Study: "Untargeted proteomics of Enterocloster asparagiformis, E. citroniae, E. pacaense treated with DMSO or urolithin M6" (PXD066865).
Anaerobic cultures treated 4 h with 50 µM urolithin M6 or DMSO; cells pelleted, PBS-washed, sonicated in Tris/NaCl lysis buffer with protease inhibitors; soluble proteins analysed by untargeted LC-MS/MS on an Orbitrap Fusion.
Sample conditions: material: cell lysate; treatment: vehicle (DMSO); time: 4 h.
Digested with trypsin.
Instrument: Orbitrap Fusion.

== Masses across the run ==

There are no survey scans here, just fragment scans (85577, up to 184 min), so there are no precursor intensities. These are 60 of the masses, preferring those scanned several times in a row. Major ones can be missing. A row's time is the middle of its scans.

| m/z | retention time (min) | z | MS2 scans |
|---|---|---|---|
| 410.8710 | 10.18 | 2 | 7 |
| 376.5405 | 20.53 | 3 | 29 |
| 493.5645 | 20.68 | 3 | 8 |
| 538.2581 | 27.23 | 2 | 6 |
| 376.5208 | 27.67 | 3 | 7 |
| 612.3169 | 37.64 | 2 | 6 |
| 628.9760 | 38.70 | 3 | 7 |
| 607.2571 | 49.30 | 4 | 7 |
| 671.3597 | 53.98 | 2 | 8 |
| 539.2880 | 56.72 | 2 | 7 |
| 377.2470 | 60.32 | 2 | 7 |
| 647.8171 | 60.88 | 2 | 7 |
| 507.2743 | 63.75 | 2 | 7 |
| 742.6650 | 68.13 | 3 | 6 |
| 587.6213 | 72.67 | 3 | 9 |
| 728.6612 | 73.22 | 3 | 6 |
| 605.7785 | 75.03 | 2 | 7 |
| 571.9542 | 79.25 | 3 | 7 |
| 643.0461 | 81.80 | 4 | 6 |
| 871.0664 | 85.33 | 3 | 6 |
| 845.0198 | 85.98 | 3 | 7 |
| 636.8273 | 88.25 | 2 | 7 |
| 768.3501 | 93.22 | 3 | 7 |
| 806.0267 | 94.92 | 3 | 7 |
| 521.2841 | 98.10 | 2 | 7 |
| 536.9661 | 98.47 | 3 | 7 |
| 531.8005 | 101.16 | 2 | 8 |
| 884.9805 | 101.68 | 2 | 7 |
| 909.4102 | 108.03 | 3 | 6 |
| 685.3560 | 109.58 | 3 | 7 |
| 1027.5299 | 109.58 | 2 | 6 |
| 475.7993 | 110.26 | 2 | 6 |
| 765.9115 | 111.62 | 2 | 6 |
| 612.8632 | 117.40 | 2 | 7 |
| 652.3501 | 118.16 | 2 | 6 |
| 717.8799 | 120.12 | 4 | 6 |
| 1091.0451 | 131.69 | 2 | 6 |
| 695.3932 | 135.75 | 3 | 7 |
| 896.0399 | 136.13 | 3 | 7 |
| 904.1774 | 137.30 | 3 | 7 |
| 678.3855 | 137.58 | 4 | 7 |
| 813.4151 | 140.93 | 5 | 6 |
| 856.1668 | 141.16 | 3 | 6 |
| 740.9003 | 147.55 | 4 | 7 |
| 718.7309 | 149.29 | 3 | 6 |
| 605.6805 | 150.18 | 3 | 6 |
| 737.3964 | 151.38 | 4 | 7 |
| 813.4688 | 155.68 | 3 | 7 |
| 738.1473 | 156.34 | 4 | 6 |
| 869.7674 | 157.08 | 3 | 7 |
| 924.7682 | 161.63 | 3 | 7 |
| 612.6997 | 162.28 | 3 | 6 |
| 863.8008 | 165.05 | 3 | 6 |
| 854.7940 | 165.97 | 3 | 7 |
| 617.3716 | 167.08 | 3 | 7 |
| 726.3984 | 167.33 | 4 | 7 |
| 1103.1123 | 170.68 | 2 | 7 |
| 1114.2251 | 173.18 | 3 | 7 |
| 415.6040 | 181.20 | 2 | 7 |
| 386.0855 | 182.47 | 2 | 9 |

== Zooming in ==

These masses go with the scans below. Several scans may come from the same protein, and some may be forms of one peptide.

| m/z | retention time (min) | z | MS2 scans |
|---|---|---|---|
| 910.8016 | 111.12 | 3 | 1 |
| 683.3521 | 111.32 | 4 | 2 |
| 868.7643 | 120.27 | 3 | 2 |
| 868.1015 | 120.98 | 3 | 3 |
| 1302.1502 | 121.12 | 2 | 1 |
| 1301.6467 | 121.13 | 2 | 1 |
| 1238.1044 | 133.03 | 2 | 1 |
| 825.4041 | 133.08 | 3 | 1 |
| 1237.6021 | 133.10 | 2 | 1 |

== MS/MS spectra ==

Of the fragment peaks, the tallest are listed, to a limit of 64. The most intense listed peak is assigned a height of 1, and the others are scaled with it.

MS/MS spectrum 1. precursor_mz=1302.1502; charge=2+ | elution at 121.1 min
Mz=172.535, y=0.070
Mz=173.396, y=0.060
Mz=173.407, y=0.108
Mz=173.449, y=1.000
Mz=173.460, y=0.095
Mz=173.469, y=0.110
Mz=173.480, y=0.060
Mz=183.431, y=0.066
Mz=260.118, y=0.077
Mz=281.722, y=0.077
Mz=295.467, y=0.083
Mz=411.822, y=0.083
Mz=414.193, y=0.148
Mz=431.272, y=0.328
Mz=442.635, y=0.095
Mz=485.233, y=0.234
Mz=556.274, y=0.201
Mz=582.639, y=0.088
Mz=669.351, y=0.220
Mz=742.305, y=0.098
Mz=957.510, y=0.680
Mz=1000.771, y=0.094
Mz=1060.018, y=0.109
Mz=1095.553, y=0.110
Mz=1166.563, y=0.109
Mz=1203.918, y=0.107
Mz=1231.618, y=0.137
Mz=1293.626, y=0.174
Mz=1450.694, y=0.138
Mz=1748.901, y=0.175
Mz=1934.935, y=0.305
Rank 1: AAEAAAAIGEGLQAFC[+58.0055]IPGSVADQRK picked at isotope +1
Estimated confidence: 75%
Other candidates: AAEAAAAIGEGLQ[+0.9840]AFC[+58.0055]IPGSVADQRK [15%]
From: GGGtGRT protein (CLOSTASPAR_01821, C0CXU6, [Clostridium] asparagiforme)
Ion assignments (first sequence): y3 = 431.272, y9 = 957.510, y11 = 1231.618, b5 = 414.193, b6 = 485.233, b7 = 556.274, b8 = 669.351

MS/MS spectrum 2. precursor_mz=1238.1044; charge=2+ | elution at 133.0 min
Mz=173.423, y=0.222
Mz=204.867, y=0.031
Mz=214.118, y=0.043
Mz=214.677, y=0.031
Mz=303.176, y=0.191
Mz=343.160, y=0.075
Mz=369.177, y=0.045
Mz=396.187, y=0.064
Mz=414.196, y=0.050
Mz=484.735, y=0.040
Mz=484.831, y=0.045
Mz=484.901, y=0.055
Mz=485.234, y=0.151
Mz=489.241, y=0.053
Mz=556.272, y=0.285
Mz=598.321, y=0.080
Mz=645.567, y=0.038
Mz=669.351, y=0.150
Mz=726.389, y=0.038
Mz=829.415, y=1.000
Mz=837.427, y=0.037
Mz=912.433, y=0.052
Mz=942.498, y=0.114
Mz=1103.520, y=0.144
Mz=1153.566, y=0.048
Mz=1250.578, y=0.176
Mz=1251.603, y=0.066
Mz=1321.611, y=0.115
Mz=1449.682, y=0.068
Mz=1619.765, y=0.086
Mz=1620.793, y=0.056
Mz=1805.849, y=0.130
Rank 1: AAEAAAAIGEGLQAFC[+58.0055]IPGSVADQR picked at isotope +1
Estimated confidence: 90%
Other candidates: none
From: GGGtGRT protein (CLOSTASPAR_01821, C0CXU6, [Clostridium] asparagiforme)
Ion assignments: y2 = 303.176, y4 = 489.241, y8 = 829.415, y9 = 942.498, y10 = 1103.520, y11 = 1250.578, y12 = 1321.611, y13 = 1449.682, y15 = 1619.765, y17 = 1805.849, b4 = 343.160, b5 = 414.196, b6 = 485.234, b7 = 556.272, b8 = 669.351, b9 = 726.389, b11 = 912.433, b13 = 1153.566, b5-H2O = 396.187, AAA internal = 214.118

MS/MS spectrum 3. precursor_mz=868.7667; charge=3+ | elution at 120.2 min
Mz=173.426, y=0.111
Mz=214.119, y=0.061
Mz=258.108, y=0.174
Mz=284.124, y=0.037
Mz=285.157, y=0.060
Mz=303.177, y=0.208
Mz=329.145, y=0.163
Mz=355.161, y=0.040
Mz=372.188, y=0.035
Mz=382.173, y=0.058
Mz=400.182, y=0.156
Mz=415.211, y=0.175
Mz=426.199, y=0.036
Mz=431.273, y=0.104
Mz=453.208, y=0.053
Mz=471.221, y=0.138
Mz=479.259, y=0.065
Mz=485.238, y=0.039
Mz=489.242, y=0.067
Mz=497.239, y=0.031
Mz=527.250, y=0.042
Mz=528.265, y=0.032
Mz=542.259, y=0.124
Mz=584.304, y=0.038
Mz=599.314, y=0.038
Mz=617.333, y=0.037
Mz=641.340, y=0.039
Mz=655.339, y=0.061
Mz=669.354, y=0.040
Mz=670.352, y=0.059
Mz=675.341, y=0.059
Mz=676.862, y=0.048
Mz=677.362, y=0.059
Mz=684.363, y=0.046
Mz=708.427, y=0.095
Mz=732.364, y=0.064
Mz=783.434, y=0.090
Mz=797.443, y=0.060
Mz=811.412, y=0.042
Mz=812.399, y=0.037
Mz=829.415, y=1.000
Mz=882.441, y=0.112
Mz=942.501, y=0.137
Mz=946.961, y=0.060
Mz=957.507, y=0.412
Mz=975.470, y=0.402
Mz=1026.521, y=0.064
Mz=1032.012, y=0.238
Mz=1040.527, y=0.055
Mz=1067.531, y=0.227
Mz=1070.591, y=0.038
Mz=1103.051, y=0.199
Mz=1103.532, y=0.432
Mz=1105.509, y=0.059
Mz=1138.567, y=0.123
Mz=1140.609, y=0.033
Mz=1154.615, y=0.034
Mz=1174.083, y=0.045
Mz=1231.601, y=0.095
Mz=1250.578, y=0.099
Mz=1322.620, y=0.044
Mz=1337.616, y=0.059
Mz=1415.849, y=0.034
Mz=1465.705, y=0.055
Rank 1: KAAEAAAAIGEGLQAFC[+58.0055]IPGSVADQR picked at isotope +2
Estimated confidence: 85%
Other candidates: KAAEAAAAIGEGLQ[+0.9840]AFC[+58.0055]IPGSVADQR picked at isotope +1 [5%]
From: GGGtGRT protein (CLOSTASPAR_01821, C0CXU6, [Clostridium] asparagiforme)
Ion assignments (first sequence): y2 = 303.177, y4 = 489.242, y6 = 675.341, y7 = 732.364, y8 = 829.415, y8^2 = 415.211, y9 = 942.501, y10 = 1103.532, y11 = 1250.578, b8 = 684.363, b9 = 797.443, b12 = 1040.527, b14^2 = 641.340, b15^2 = 676.862, y8-H2O = 811.412, y8-NH3 = 812.399, AAA internal = 214.119, AAAA internal = 285.157, b15^2 isotope = 677.362

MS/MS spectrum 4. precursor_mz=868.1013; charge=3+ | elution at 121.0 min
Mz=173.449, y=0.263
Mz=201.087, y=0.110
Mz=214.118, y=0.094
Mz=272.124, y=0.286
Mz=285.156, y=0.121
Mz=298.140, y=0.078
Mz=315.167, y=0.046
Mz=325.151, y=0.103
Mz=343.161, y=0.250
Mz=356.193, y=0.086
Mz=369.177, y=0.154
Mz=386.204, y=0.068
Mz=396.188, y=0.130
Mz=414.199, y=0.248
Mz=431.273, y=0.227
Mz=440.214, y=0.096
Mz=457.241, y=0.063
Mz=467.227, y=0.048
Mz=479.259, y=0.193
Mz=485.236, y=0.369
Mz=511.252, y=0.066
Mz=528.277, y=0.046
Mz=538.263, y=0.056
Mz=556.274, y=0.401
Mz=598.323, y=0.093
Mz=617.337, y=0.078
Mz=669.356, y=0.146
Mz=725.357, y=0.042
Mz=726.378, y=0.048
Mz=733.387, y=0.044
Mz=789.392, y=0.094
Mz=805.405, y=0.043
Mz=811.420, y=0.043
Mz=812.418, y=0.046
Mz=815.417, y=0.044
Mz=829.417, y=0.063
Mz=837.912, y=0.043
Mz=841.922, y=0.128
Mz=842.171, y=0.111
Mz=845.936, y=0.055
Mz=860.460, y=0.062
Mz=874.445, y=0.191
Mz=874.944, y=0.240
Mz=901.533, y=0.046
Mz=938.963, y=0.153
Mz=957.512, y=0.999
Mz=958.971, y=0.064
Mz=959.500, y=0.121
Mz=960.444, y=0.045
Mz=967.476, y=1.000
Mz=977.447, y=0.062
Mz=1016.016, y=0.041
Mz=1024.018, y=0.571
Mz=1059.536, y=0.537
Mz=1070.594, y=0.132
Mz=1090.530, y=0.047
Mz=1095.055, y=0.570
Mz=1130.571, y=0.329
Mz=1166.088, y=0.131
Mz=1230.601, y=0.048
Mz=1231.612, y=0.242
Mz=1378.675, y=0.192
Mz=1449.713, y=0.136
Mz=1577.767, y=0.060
Rank 1: AAEAAAAIGEGLQAFC[+58.0055]IPGSVADQRK
Estimated confidence: 90%
Other candidates: none
From: GGGtGRT protein (CLOSTASPAR_01821, C0CXU6, [Clostridium] asparagiforme)
Ion assignments: y3 = 431.273, y5 = 617.337, y8 = 860.460, y9 = 957.512, y9^2 = 479.259, y10 = 1070.594, y11 = 1231.612, y12 = 1378.675, y13 = 1449.713, y13^2 = 725.357, y14 = 1577.767, y14^2 = 789.392, y15^2 = 845.936, y16^2 = 874.445, y17^2 = 938.963, y18^2 = 967.476, y19^2 = 1024.018, y20^2 = 1059.536, y21^2 = 1095.055, y22^2 = 1130.571, y23^2 = 1166.088, b3 = 272.124, b4 = 343.161, b5 = 414.199, b6 = 485.236, b7 = 556.274, b8 = 669.356, b9 = 726.378, y18-NH3^2 = 958.971, b4-H2O = 325.151, b5-H2O = 396.188, b6-H2O = 467.227, b7-H2O = 538.263, a4 = 315.167, a5 = 386.204, a6 = 457.241, a7 = 528.277, AE internal = 201.087, AAA internal = 214.118, AAAA internal = 285.156, y16^2 isotope = 874.944

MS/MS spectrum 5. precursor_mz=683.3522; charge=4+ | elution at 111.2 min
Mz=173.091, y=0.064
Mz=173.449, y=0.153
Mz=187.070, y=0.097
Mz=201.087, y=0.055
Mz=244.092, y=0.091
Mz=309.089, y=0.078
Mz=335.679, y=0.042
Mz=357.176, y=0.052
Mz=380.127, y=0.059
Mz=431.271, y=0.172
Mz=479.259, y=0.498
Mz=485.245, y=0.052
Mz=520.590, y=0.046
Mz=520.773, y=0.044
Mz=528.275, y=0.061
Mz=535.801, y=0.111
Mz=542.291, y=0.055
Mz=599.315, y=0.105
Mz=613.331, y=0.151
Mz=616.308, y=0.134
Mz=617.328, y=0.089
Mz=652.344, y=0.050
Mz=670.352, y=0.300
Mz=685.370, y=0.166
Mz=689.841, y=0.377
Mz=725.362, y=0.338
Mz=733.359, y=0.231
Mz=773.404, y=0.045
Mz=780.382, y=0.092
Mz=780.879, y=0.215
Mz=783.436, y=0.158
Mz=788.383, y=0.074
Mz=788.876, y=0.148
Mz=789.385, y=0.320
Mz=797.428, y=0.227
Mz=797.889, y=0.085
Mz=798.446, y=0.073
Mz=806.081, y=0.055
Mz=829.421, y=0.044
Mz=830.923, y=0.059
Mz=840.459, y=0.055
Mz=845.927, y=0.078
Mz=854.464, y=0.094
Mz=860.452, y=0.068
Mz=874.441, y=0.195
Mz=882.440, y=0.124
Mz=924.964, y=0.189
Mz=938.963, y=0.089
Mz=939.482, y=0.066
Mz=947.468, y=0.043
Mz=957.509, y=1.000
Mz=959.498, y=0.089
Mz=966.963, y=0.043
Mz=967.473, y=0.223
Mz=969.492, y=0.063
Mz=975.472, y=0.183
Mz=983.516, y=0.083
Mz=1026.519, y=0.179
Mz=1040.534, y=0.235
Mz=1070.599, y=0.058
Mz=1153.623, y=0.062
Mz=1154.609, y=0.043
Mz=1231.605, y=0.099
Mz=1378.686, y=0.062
Relative to scan 4, the neutral mass is about 128.10 Da heavier. The peaks in common include scan 4's y11, y12, y13^2, y14^2, y15^2, y16^2, y17^2 and y18^2. Shifted by that mass: that scan's b5 to 542.291 (b6 here), b6 to 613.331 (b7 here), b9 to 854.464 (b10 here).
Rank 1: KAAEAAAAIGEGLQAFC[+58.0055]IPGSVADQRK
Estimated confidence: 90%
Other candidates: none
From: GGGtGRT protein (CLOSTASPAR_01821, C0CXU6, [Clostridium] asparagiforme)
Ion assignments: y3 = 431.271, y5 = 617.328, y8 = 860.452, y9 = 957.509, y9^2 = 479.259, y10 = 1070.599, y10^2 = 535.801, y11 = 1231.605, y11^2 = 616.308, y12 = 1378.686, y12^2 = 689.841, y13^2 = 725.362, y14^2 = 789.385, y15^2 = 845.927, y16^2 = 874.441, y17^2 = 938.963, y18^2 = 967.473, b6 = 542.291, b7 = 613.331, b10 = 854.464, b11 = 983.516, b12 = 1040.534, b12^2 = 520.773, b13 = 1153.623, y5-H2O = 599.315, y14-H2O^2 = 780.382, y14-NH3^2 = 780.879, AE-CO internal = 173.091, GE internal = 187.070, AE internal = 201.087, DQ internal = 244.092, FC[+58.0055] internal = 309.089, IGEG internal = 357.176, AFC[+58.0055] internal = 380.127

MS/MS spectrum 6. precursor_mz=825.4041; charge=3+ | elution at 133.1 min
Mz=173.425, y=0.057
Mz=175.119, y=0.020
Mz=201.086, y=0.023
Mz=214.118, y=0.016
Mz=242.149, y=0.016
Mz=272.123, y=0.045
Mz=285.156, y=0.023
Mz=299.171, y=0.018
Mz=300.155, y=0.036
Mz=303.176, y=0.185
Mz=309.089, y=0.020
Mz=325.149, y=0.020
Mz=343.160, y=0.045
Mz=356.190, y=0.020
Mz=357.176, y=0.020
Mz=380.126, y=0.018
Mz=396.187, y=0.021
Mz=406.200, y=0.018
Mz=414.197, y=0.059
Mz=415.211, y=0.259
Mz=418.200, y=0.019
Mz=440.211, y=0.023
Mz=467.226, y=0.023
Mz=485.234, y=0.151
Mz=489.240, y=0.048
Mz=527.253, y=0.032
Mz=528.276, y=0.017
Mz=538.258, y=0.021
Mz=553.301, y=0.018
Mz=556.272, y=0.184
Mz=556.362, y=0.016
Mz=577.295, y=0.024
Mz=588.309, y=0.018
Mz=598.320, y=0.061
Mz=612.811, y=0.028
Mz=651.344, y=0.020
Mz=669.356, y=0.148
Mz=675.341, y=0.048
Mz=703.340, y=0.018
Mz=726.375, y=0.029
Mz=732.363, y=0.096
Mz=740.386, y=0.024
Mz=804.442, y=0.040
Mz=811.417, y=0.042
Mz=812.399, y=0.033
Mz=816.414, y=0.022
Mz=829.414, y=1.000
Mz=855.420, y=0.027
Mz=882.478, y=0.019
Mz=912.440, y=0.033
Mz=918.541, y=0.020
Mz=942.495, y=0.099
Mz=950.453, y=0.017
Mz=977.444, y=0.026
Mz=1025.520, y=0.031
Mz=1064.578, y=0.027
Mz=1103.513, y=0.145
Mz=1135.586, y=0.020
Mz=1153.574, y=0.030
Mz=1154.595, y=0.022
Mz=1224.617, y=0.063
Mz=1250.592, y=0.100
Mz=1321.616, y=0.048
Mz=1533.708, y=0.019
Relative to scan 4, this peptide measures about 128.09 Da lighter. Recurring here: scan 4's b3, b4, b5, b6, b7, b8 and b9. Moved by the same mass, divided by the ion's charge: scan 4's y3 to 303.176 (y2 here), y5 to 489.240 (y4 here), y8 to 732.363 (y7 here), y9 to 829.414 (y8 here), y9^2 to 415.211 (y8^2 here).
Rank 1: AAEAAAAIGEGLQAFC[+58.0055]IPGSVADQR
Estimated confidence: 90%
Other candidates: none
From: GGGtGRT protein (CLOSTASPAR_01821, C0CXU6, [Clostridium] asparagiforme)
Ion assignments: y1 = 175.119, y2 = 303.176, y3 = 418.200, y4 = 489.240, y5 = 588.309, y6 = 675.341, y7 = 732.363, y8 = 829.414, y8^2 = 415.211, y9 = 942.495, y10 = 1103.513, y11 = 1250.592, y12 = 1321.616, b3 = 272.123, b4 = 343.160, b5 = 414.197, b6 = 485.234, b7 = 556.272, b8 = 669.356, b9 = 726.375, b10 = 855.420, b11 = 912.440, b12 = 1025.520, b13 = 1153.574, b14 = 1224.617, y8-H2O^2 = 406.200, b4-H2O = 325.149, b5-H2O = 396.187, b6-H2O = 467.226, b7-H2O = 538.258, b8-H2O = 651.344, a7 = 528.276, AE internal = 201.086, AAA internal = 214.118, LQ internal = 242.149, AAAA internal = 285.156, GLQ internal = 299.171, IGE internal = 300.155, FC[+58.0055] internal = 309.089, IGEG internal = 357.176, AFC[+58.0055] internal = 380.126

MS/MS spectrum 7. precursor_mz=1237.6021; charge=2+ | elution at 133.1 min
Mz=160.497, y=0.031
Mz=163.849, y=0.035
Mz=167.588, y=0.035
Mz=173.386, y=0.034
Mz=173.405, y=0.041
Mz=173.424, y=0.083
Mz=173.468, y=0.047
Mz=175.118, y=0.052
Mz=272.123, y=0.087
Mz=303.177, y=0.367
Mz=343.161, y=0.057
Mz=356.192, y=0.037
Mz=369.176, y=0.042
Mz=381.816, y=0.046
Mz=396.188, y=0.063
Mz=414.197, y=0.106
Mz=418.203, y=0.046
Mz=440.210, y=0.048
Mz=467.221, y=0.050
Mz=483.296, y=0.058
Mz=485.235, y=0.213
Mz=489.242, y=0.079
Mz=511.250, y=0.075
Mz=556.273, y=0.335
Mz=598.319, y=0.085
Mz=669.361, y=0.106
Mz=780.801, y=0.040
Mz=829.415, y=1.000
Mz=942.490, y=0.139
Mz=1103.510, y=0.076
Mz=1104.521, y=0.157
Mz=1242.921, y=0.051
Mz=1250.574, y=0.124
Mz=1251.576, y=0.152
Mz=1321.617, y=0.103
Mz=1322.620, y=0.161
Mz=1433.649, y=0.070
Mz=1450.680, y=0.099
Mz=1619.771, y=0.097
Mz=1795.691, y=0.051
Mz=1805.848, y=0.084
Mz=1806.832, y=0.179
The same neutral mass as scan 6, at another charge and at about the same time. Shared peaks include that scan's y2, y3, y4, y8, y9, y10, y11 and y12.
Rank 1: AAEAAAAIGEGLQAFC[+58.0055]IPGSVADQR
Estimated confidence: 90%
Other candidates: none
From: GGGtGRT protein (CLOSTASPAR_01821, C0CXU6, [Clostridium] asparagiforme)
Ion assignments: y1 = 175.118, y2 = 303.177, y3 = 418.203, y4 = 489.242, y8 = 829.415, y9 = 942.490, y10 = 1103.510, y11 = 1250.574, y12 = 1321.617, y15 = 1619.771, y17 = 1805.848, b3 = 272.123, b4 = 343.161, b5 = 414.197, b6 = 485.235, b7 = 556.273, b8 = 669.361, b5-H2O = 396.188, b6-H2O = 467.221, y11 isotope = 1251.576, y12 isotope = 1322.620

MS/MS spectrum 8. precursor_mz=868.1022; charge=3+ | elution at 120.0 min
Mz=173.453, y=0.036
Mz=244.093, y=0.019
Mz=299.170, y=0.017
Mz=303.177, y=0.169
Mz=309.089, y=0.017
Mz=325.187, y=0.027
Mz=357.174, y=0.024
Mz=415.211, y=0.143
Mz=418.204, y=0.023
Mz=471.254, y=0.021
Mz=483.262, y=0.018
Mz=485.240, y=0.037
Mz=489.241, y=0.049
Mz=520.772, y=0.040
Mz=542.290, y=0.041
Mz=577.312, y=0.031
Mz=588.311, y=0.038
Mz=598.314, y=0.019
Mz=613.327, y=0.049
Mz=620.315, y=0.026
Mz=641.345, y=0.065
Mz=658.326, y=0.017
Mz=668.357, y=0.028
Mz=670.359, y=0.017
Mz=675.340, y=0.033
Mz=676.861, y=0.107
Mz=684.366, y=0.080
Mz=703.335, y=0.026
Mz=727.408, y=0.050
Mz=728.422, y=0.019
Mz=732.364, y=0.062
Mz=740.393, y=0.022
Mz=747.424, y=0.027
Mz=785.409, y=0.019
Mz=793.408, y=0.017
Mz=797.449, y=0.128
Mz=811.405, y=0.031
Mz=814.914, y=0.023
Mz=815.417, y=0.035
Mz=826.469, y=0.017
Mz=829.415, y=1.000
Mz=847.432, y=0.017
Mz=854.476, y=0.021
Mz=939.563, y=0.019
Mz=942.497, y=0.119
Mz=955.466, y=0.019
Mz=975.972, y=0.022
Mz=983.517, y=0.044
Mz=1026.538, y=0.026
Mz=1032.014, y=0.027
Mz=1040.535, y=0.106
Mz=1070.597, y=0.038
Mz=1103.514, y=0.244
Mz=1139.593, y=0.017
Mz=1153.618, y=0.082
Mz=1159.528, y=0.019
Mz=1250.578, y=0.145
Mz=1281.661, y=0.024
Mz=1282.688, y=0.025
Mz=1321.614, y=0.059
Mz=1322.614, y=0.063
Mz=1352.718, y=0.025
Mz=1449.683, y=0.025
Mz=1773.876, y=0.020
Relative to scan 6, the neutral mass is about 128.09 Da heavier. Recurring here: scan 6's y6, y7, y8, y8^2, y9, y10, y11 and y12. Moved by the same mass: scan 6's b4 to 471.254 (b5 here), b5 to 542.290 (b6 here), b6 to 613.327 (b7 here), b7 to 684.366 (b8 here), b8 to 797.449 (b9 here).
Rank 1: KAAEAAAAIGEGLQAFC[+58.0055]IPGSVADQR
Estimated confidence: 90%
Other candidates: none
From: GGGtGRT protein (CLOSTASPAR_01821, C0CXU6, [Clostridium] asparagiforme)
Ion assignments: y2 = 303.177, y3 = 418.204, y4 = 489.241, y5 = 588.311, y6 = 675.340, y7 = 732.364, y8 = 829.415, y8^2 = 415.211, y9 = 942.497, y10 = 1103.514, y11 = 1250.578, y12 = 1321.614, y13 = 1449.683, b5 = 471.254, b6 = 542.290, b7 = 613.327, b8 = 684.366, b9 = 797.449, b10 = 854.476, b11 = 983.517, b12 = 1040.535, b12^2 = 520.772, b13 = 1153.618, b13^2 = 577.312, b14 = 1281.661, b14^2 = 641.345, b15 = 1352.718, b15^2 = 676.861, b18 = 1773.876, y8-H2O = 811.405, b11-H2O^2 = 483.262, b20-H2O^2 = 955.466, DQ internal = 244.093, GLQ internal = 299.170, FC[+58.0055] internal = 309.089, IGEG internal = 357.174, y12 isotope = 1322.614

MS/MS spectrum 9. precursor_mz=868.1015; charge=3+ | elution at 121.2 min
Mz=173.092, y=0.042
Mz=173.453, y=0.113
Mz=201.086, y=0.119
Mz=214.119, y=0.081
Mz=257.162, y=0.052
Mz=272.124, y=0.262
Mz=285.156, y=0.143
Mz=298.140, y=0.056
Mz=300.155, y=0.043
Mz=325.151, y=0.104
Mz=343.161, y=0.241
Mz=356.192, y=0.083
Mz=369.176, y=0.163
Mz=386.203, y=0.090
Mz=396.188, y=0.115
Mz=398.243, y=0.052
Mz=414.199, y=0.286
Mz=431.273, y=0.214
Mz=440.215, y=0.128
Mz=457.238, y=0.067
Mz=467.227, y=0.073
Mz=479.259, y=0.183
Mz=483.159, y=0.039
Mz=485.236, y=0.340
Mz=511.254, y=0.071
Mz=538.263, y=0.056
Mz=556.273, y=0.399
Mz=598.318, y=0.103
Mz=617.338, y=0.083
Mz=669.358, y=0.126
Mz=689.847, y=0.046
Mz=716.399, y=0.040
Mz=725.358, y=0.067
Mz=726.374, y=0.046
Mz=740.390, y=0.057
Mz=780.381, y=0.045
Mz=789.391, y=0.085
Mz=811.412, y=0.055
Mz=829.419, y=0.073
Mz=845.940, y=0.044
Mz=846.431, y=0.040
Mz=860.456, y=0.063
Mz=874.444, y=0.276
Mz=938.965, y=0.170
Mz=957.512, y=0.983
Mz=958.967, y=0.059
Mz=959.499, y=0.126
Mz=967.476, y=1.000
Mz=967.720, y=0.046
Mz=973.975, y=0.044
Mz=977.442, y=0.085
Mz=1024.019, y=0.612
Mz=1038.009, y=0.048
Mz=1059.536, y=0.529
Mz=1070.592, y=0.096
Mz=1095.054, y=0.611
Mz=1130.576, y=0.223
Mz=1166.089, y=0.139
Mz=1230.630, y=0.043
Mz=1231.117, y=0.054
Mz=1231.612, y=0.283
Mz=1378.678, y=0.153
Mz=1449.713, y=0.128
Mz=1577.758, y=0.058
Same precursor as scan 4 and at about the same time. The peaks in common include that scan's y16^2, y17^2, y18^2, y19^2, y20^2, y21^2, y22^2 and y23^2.
Rank 1: AAEAAAAIGEGLQAFC[+58.0055]IPGSVADQRK
Estimated confidence: 90%
Other candidates: none
From: GGGtGRT protein (CLOSTASPAR_01821, C0CXU6, [Clostridium] asparagiforme)
Ion assignments: y3 = 431.273, y5 = 617.338, y6 = 716.399, y8 = 860.456, y9 = 957.512, y9^2 = 479.259, y10 = 1070.592, y11 = 1231.612, y12 = 1378.678, y12^2 = 689.847, y13 = 1449.713, y13^2 = 725.358, y14^2 = 789.391, y15^2 = 845.940, y16^2 = 874.444, y17^2 = 938.965, y18^2 = 967.476, y19^2 = 1024.019, y20^2 = 1059.536, y21^2 = 1095.054, y22^2 = 1130.576, y23^2 = 1166.089, b3 = 272.124, b4 = 343.161, b5 = 414.199, b6 = 485.236, b7 = 556.273, b8 = 669.358, b9 = 726.374, y14-H2O^2 = 780.381, y18-NH3^2 = 958.967, b4-H2O = 325.151, b5-H2O = 396.188, b6-H2O = 467.227, b7-H2O = 538.263, a5 = 386.203, a6 = 457.238, AE-CO internal = 173.092, AE internal = 201.086, AAA internal = 214.119, AAAA internal = 285.156, IGE internal = 300.155

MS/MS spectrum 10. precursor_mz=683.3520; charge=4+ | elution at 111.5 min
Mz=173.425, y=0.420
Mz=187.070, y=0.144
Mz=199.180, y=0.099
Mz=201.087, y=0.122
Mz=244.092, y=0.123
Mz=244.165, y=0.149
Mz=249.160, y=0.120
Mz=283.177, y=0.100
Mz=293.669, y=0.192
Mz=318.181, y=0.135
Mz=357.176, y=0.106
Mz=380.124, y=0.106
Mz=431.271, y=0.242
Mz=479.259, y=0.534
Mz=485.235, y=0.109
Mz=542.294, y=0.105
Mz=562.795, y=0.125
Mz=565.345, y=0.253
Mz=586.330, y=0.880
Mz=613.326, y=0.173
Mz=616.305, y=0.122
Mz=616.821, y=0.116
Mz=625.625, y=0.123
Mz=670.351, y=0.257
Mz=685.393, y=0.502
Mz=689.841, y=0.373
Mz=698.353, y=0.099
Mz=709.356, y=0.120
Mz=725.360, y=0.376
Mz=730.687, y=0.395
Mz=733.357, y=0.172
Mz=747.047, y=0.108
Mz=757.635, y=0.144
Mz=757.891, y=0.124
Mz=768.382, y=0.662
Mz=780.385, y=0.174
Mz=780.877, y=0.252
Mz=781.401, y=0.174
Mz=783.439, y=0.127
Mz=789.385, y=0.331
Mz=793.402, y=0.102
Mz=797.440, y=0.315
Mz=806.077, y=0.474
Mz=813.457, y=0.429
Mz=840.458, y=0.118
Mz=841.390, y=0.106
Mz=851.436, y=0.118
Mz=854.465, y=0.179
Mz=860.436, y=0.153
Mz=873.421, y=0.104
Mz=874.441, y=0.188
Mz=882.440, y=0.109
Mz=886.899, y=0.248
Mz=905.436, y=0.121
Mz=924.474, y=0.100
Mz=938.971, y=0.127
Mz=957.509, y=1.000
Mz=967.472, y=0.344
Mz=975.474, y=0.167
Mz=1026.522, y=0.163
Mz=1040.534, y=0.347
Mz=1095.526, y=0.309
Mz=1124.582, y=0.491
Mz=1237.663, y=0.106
The same precursor as scan 5 and at about the same time. Recurring here: that scan's y9^2, y11^2, y12^2, y13^2, y14^2, y16^2, y17^2 and y18^2.
Rank 1: KAAEAAAAIGEGLQAFC[+58.0055]IPGSVADQRK
Estimated confidence: 90%
Other candidates: none
From: GGGtGRT protein (CLOSTASPAR_01821, C0CXU6, [Clostridium] asparagiforme)
Ion assignments: y3 = 431.271, y9 = 957.509, y9^2 = 479.259, y11^2 = 616.305, y12^2 = 689.841, y13^2 = 725.360, y14^2 = 789.385, y16^2 = 874.441, y17^2 = 938.971, y18^2 = 967.472, b6 = 542.294, b7 = 613.326, b9 = 797.440, b10 = 854.465, b12 = 1040.534, y14-H2O^2 = 780.385, y14-NH3^2 = 780.877, GEG internal = 244.092, IGEG internal = 357.176, AFC[+58.0055] internal = 380.124

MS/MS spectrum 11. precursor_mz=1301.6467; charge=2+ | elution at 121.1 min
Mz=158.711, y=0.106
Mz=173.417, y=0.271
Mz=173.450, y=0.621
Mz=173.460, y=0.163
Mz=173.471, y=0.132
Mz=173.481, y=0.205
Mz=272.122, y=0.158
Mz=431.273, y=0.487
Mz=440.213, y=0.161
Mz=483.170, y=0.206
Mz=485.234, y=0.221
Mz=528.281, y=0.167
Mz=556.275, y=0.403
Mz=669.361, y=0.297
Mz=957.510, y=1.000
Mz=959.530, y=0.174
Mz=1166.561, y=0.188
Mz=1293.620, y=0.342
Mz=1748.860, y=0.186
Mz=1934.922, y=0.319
The same neutral mass as scan 4, in a different charge state and at about the same time. Recurring here: scan 4's b3, b6, b7, b8, y3 and y9.
Rank 1: AAEAAAAIGEGLQAFC[+58.0055]IPGSVADQRK
Estimated confidence: 60%
Other candidates: none
From: GGGtGRT protein (CLOSTASPAR_01821, C0CXU6, [Clostridium] asparagiforme), if the peptide is right
Ion assignments: y3 = 431.273, y9 = 957.510, b3 = 272.122, b6 = 485.234, b7 = 556.275, b8 = 669.361, y4-H2O = 528.281

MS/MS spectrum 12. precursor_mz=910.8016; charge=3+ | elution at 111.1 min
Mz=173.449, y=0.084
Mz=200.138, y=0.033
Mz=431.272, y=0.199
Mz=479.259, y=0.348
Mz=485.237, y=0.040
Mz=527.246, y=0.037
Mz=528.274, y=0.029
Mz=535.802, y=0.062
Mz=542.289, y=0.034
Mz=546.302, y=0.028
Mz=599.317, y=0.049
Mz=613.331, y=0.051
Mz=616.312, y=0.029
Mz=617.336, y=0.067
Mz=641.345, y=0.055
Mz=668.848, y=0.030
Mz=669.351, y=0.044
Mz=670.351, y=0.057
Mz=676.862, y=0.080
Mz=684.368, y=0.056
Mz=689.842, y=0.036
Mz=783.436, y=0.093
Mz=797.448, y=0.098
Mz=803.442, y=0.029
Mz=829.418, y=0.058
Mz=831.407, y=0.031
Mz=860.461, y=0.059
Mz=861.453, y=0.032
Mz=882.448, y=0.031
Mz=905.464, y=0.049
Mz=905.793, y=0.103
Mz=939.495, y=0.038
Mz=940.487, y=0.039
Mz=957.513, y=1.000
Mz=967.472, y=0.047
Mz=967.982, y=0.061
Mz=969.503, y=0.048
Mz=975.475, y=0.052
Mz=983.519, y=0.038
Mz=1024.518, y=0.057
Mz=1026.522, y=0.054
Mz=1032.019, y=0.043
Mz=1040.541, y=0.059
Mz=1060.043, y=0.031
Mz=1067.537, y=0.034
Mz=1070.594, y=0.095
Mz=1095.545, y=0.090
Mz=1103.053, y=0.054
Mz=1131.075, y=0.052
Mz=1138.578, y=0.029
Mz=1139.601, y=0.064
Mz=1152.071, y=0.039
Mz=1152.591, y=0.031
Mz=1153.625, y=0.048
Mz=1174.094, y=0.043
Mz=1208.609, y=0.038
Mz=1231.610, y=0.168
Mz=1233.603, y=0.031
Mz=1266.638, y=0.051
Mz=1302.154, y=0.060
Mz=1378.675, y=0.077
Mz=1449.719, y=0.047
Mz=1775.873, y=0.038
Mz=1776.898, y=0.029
Same neutral mass as scan 5, at another charge and at about the same time. Recurring here: scan 5's y9^2, y10, y10^2, y11, y11^2, y12, y12^2 and y18^2.
Rank 1: KAAEAAAAIGEGLQAFC[+58.0055]IPGSVADQRK
Estimated confidence: 90%
Other candidates: none
From: GGGtGRT protein (CLOSTASPAR_01821, C0CXU6, [Clostridium] asparagiforme)
Ion assignments: y3 = 431.272, y4 = 546.302, y5 = 617.336, y7 = 803.442, y8 = 860.461, y9 = 957.513, y9^2 = 479.259, y10 = 1070.594, y10^2 = 535.802, y11 = 1231.610, y11^2 = 616.312, y12 = 1378.675, y12^2 = 689.842, y13 = 1449.719, y18^2 = 967.472, b2 = 200.138, b6 = 542.289, b7 = 613.331, b8 = 684.368, b9 = 797.448, b11 = 983.519, b12 = 1040.541, b13 = 1153.625, b14^2 = 641.345, b15^2 = 676.862, y5-H2O = 599.317, y9-H2O = 939.495, y9-NH3 = 940.487, PGSVAD internal = 527.246, y18^2 isotope = 967.982

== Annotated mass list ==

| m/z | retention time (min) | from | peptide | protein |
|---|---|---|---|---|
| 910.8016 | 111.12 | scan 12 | KAAEAAAAIGEGLQAFC[+58.0055]IPGSVADQRK | GGGtGRT protein (C0CXU6) |
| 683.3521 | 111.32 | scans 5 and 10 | KAAEAAAAIGEGLQAFC[+58.0055]IPGSVADQRK | GGGtGRT protein (C0CXU6) |
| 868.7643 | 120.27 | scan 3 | KAAEAAAAIGEGLQAFC[+58.0055]IPGSVADQR picked at isotope +2 | GGGtGRT protein (C0CXU6) |
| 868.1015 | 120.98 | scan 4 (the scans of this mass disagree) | AAEAAAAIGEGLQAFC[+58.0055]IPGSVADQRK | GGGtGRT protein (C0CXU6) |
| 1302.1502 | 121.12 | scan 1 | AAEAAAAIGEGLQAFC[+58.0055]IPGSVADQRK picked at isotope +1 (uncertain) | GGGtGRT protein (C0CXU6) |
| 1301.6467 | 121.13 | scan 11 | AAEAAAAIGEGLQAFC[+58.0055]IPGSVADQRK (uncertain) | GGGtGRT protein (C0CXU6), if the peptide is right |
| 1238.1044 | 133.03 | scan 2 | AAEAAAAIGEGLQAFC[+58.0055]IPGSVADQR picked at isotope +1 | GGGtGRT protein (C0CXU6) |
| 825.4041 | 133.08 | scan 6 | AAEAAAAIGEGLQAFC[+58.0055]IPGSVADQR | GGGtGRT protein (C0CXU6) |
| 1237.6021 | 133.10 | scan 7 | AAEAAAAIGEGLQAFC[+58.0055]IPGSVADQR | GGGtGRT protein (C0CXU6) |

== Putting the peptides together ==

- Scans 1, 2, 3, 4, 5, 6, 7, 8, 9, 10 and 12: 4 peptides of GGGtGRT protein (CLOSTASPAR_01821, C0CXU6, [Clostridium] asparagiforme). These scans cover residues 73-99 of its 336 residues. Scan 11 may belong here too.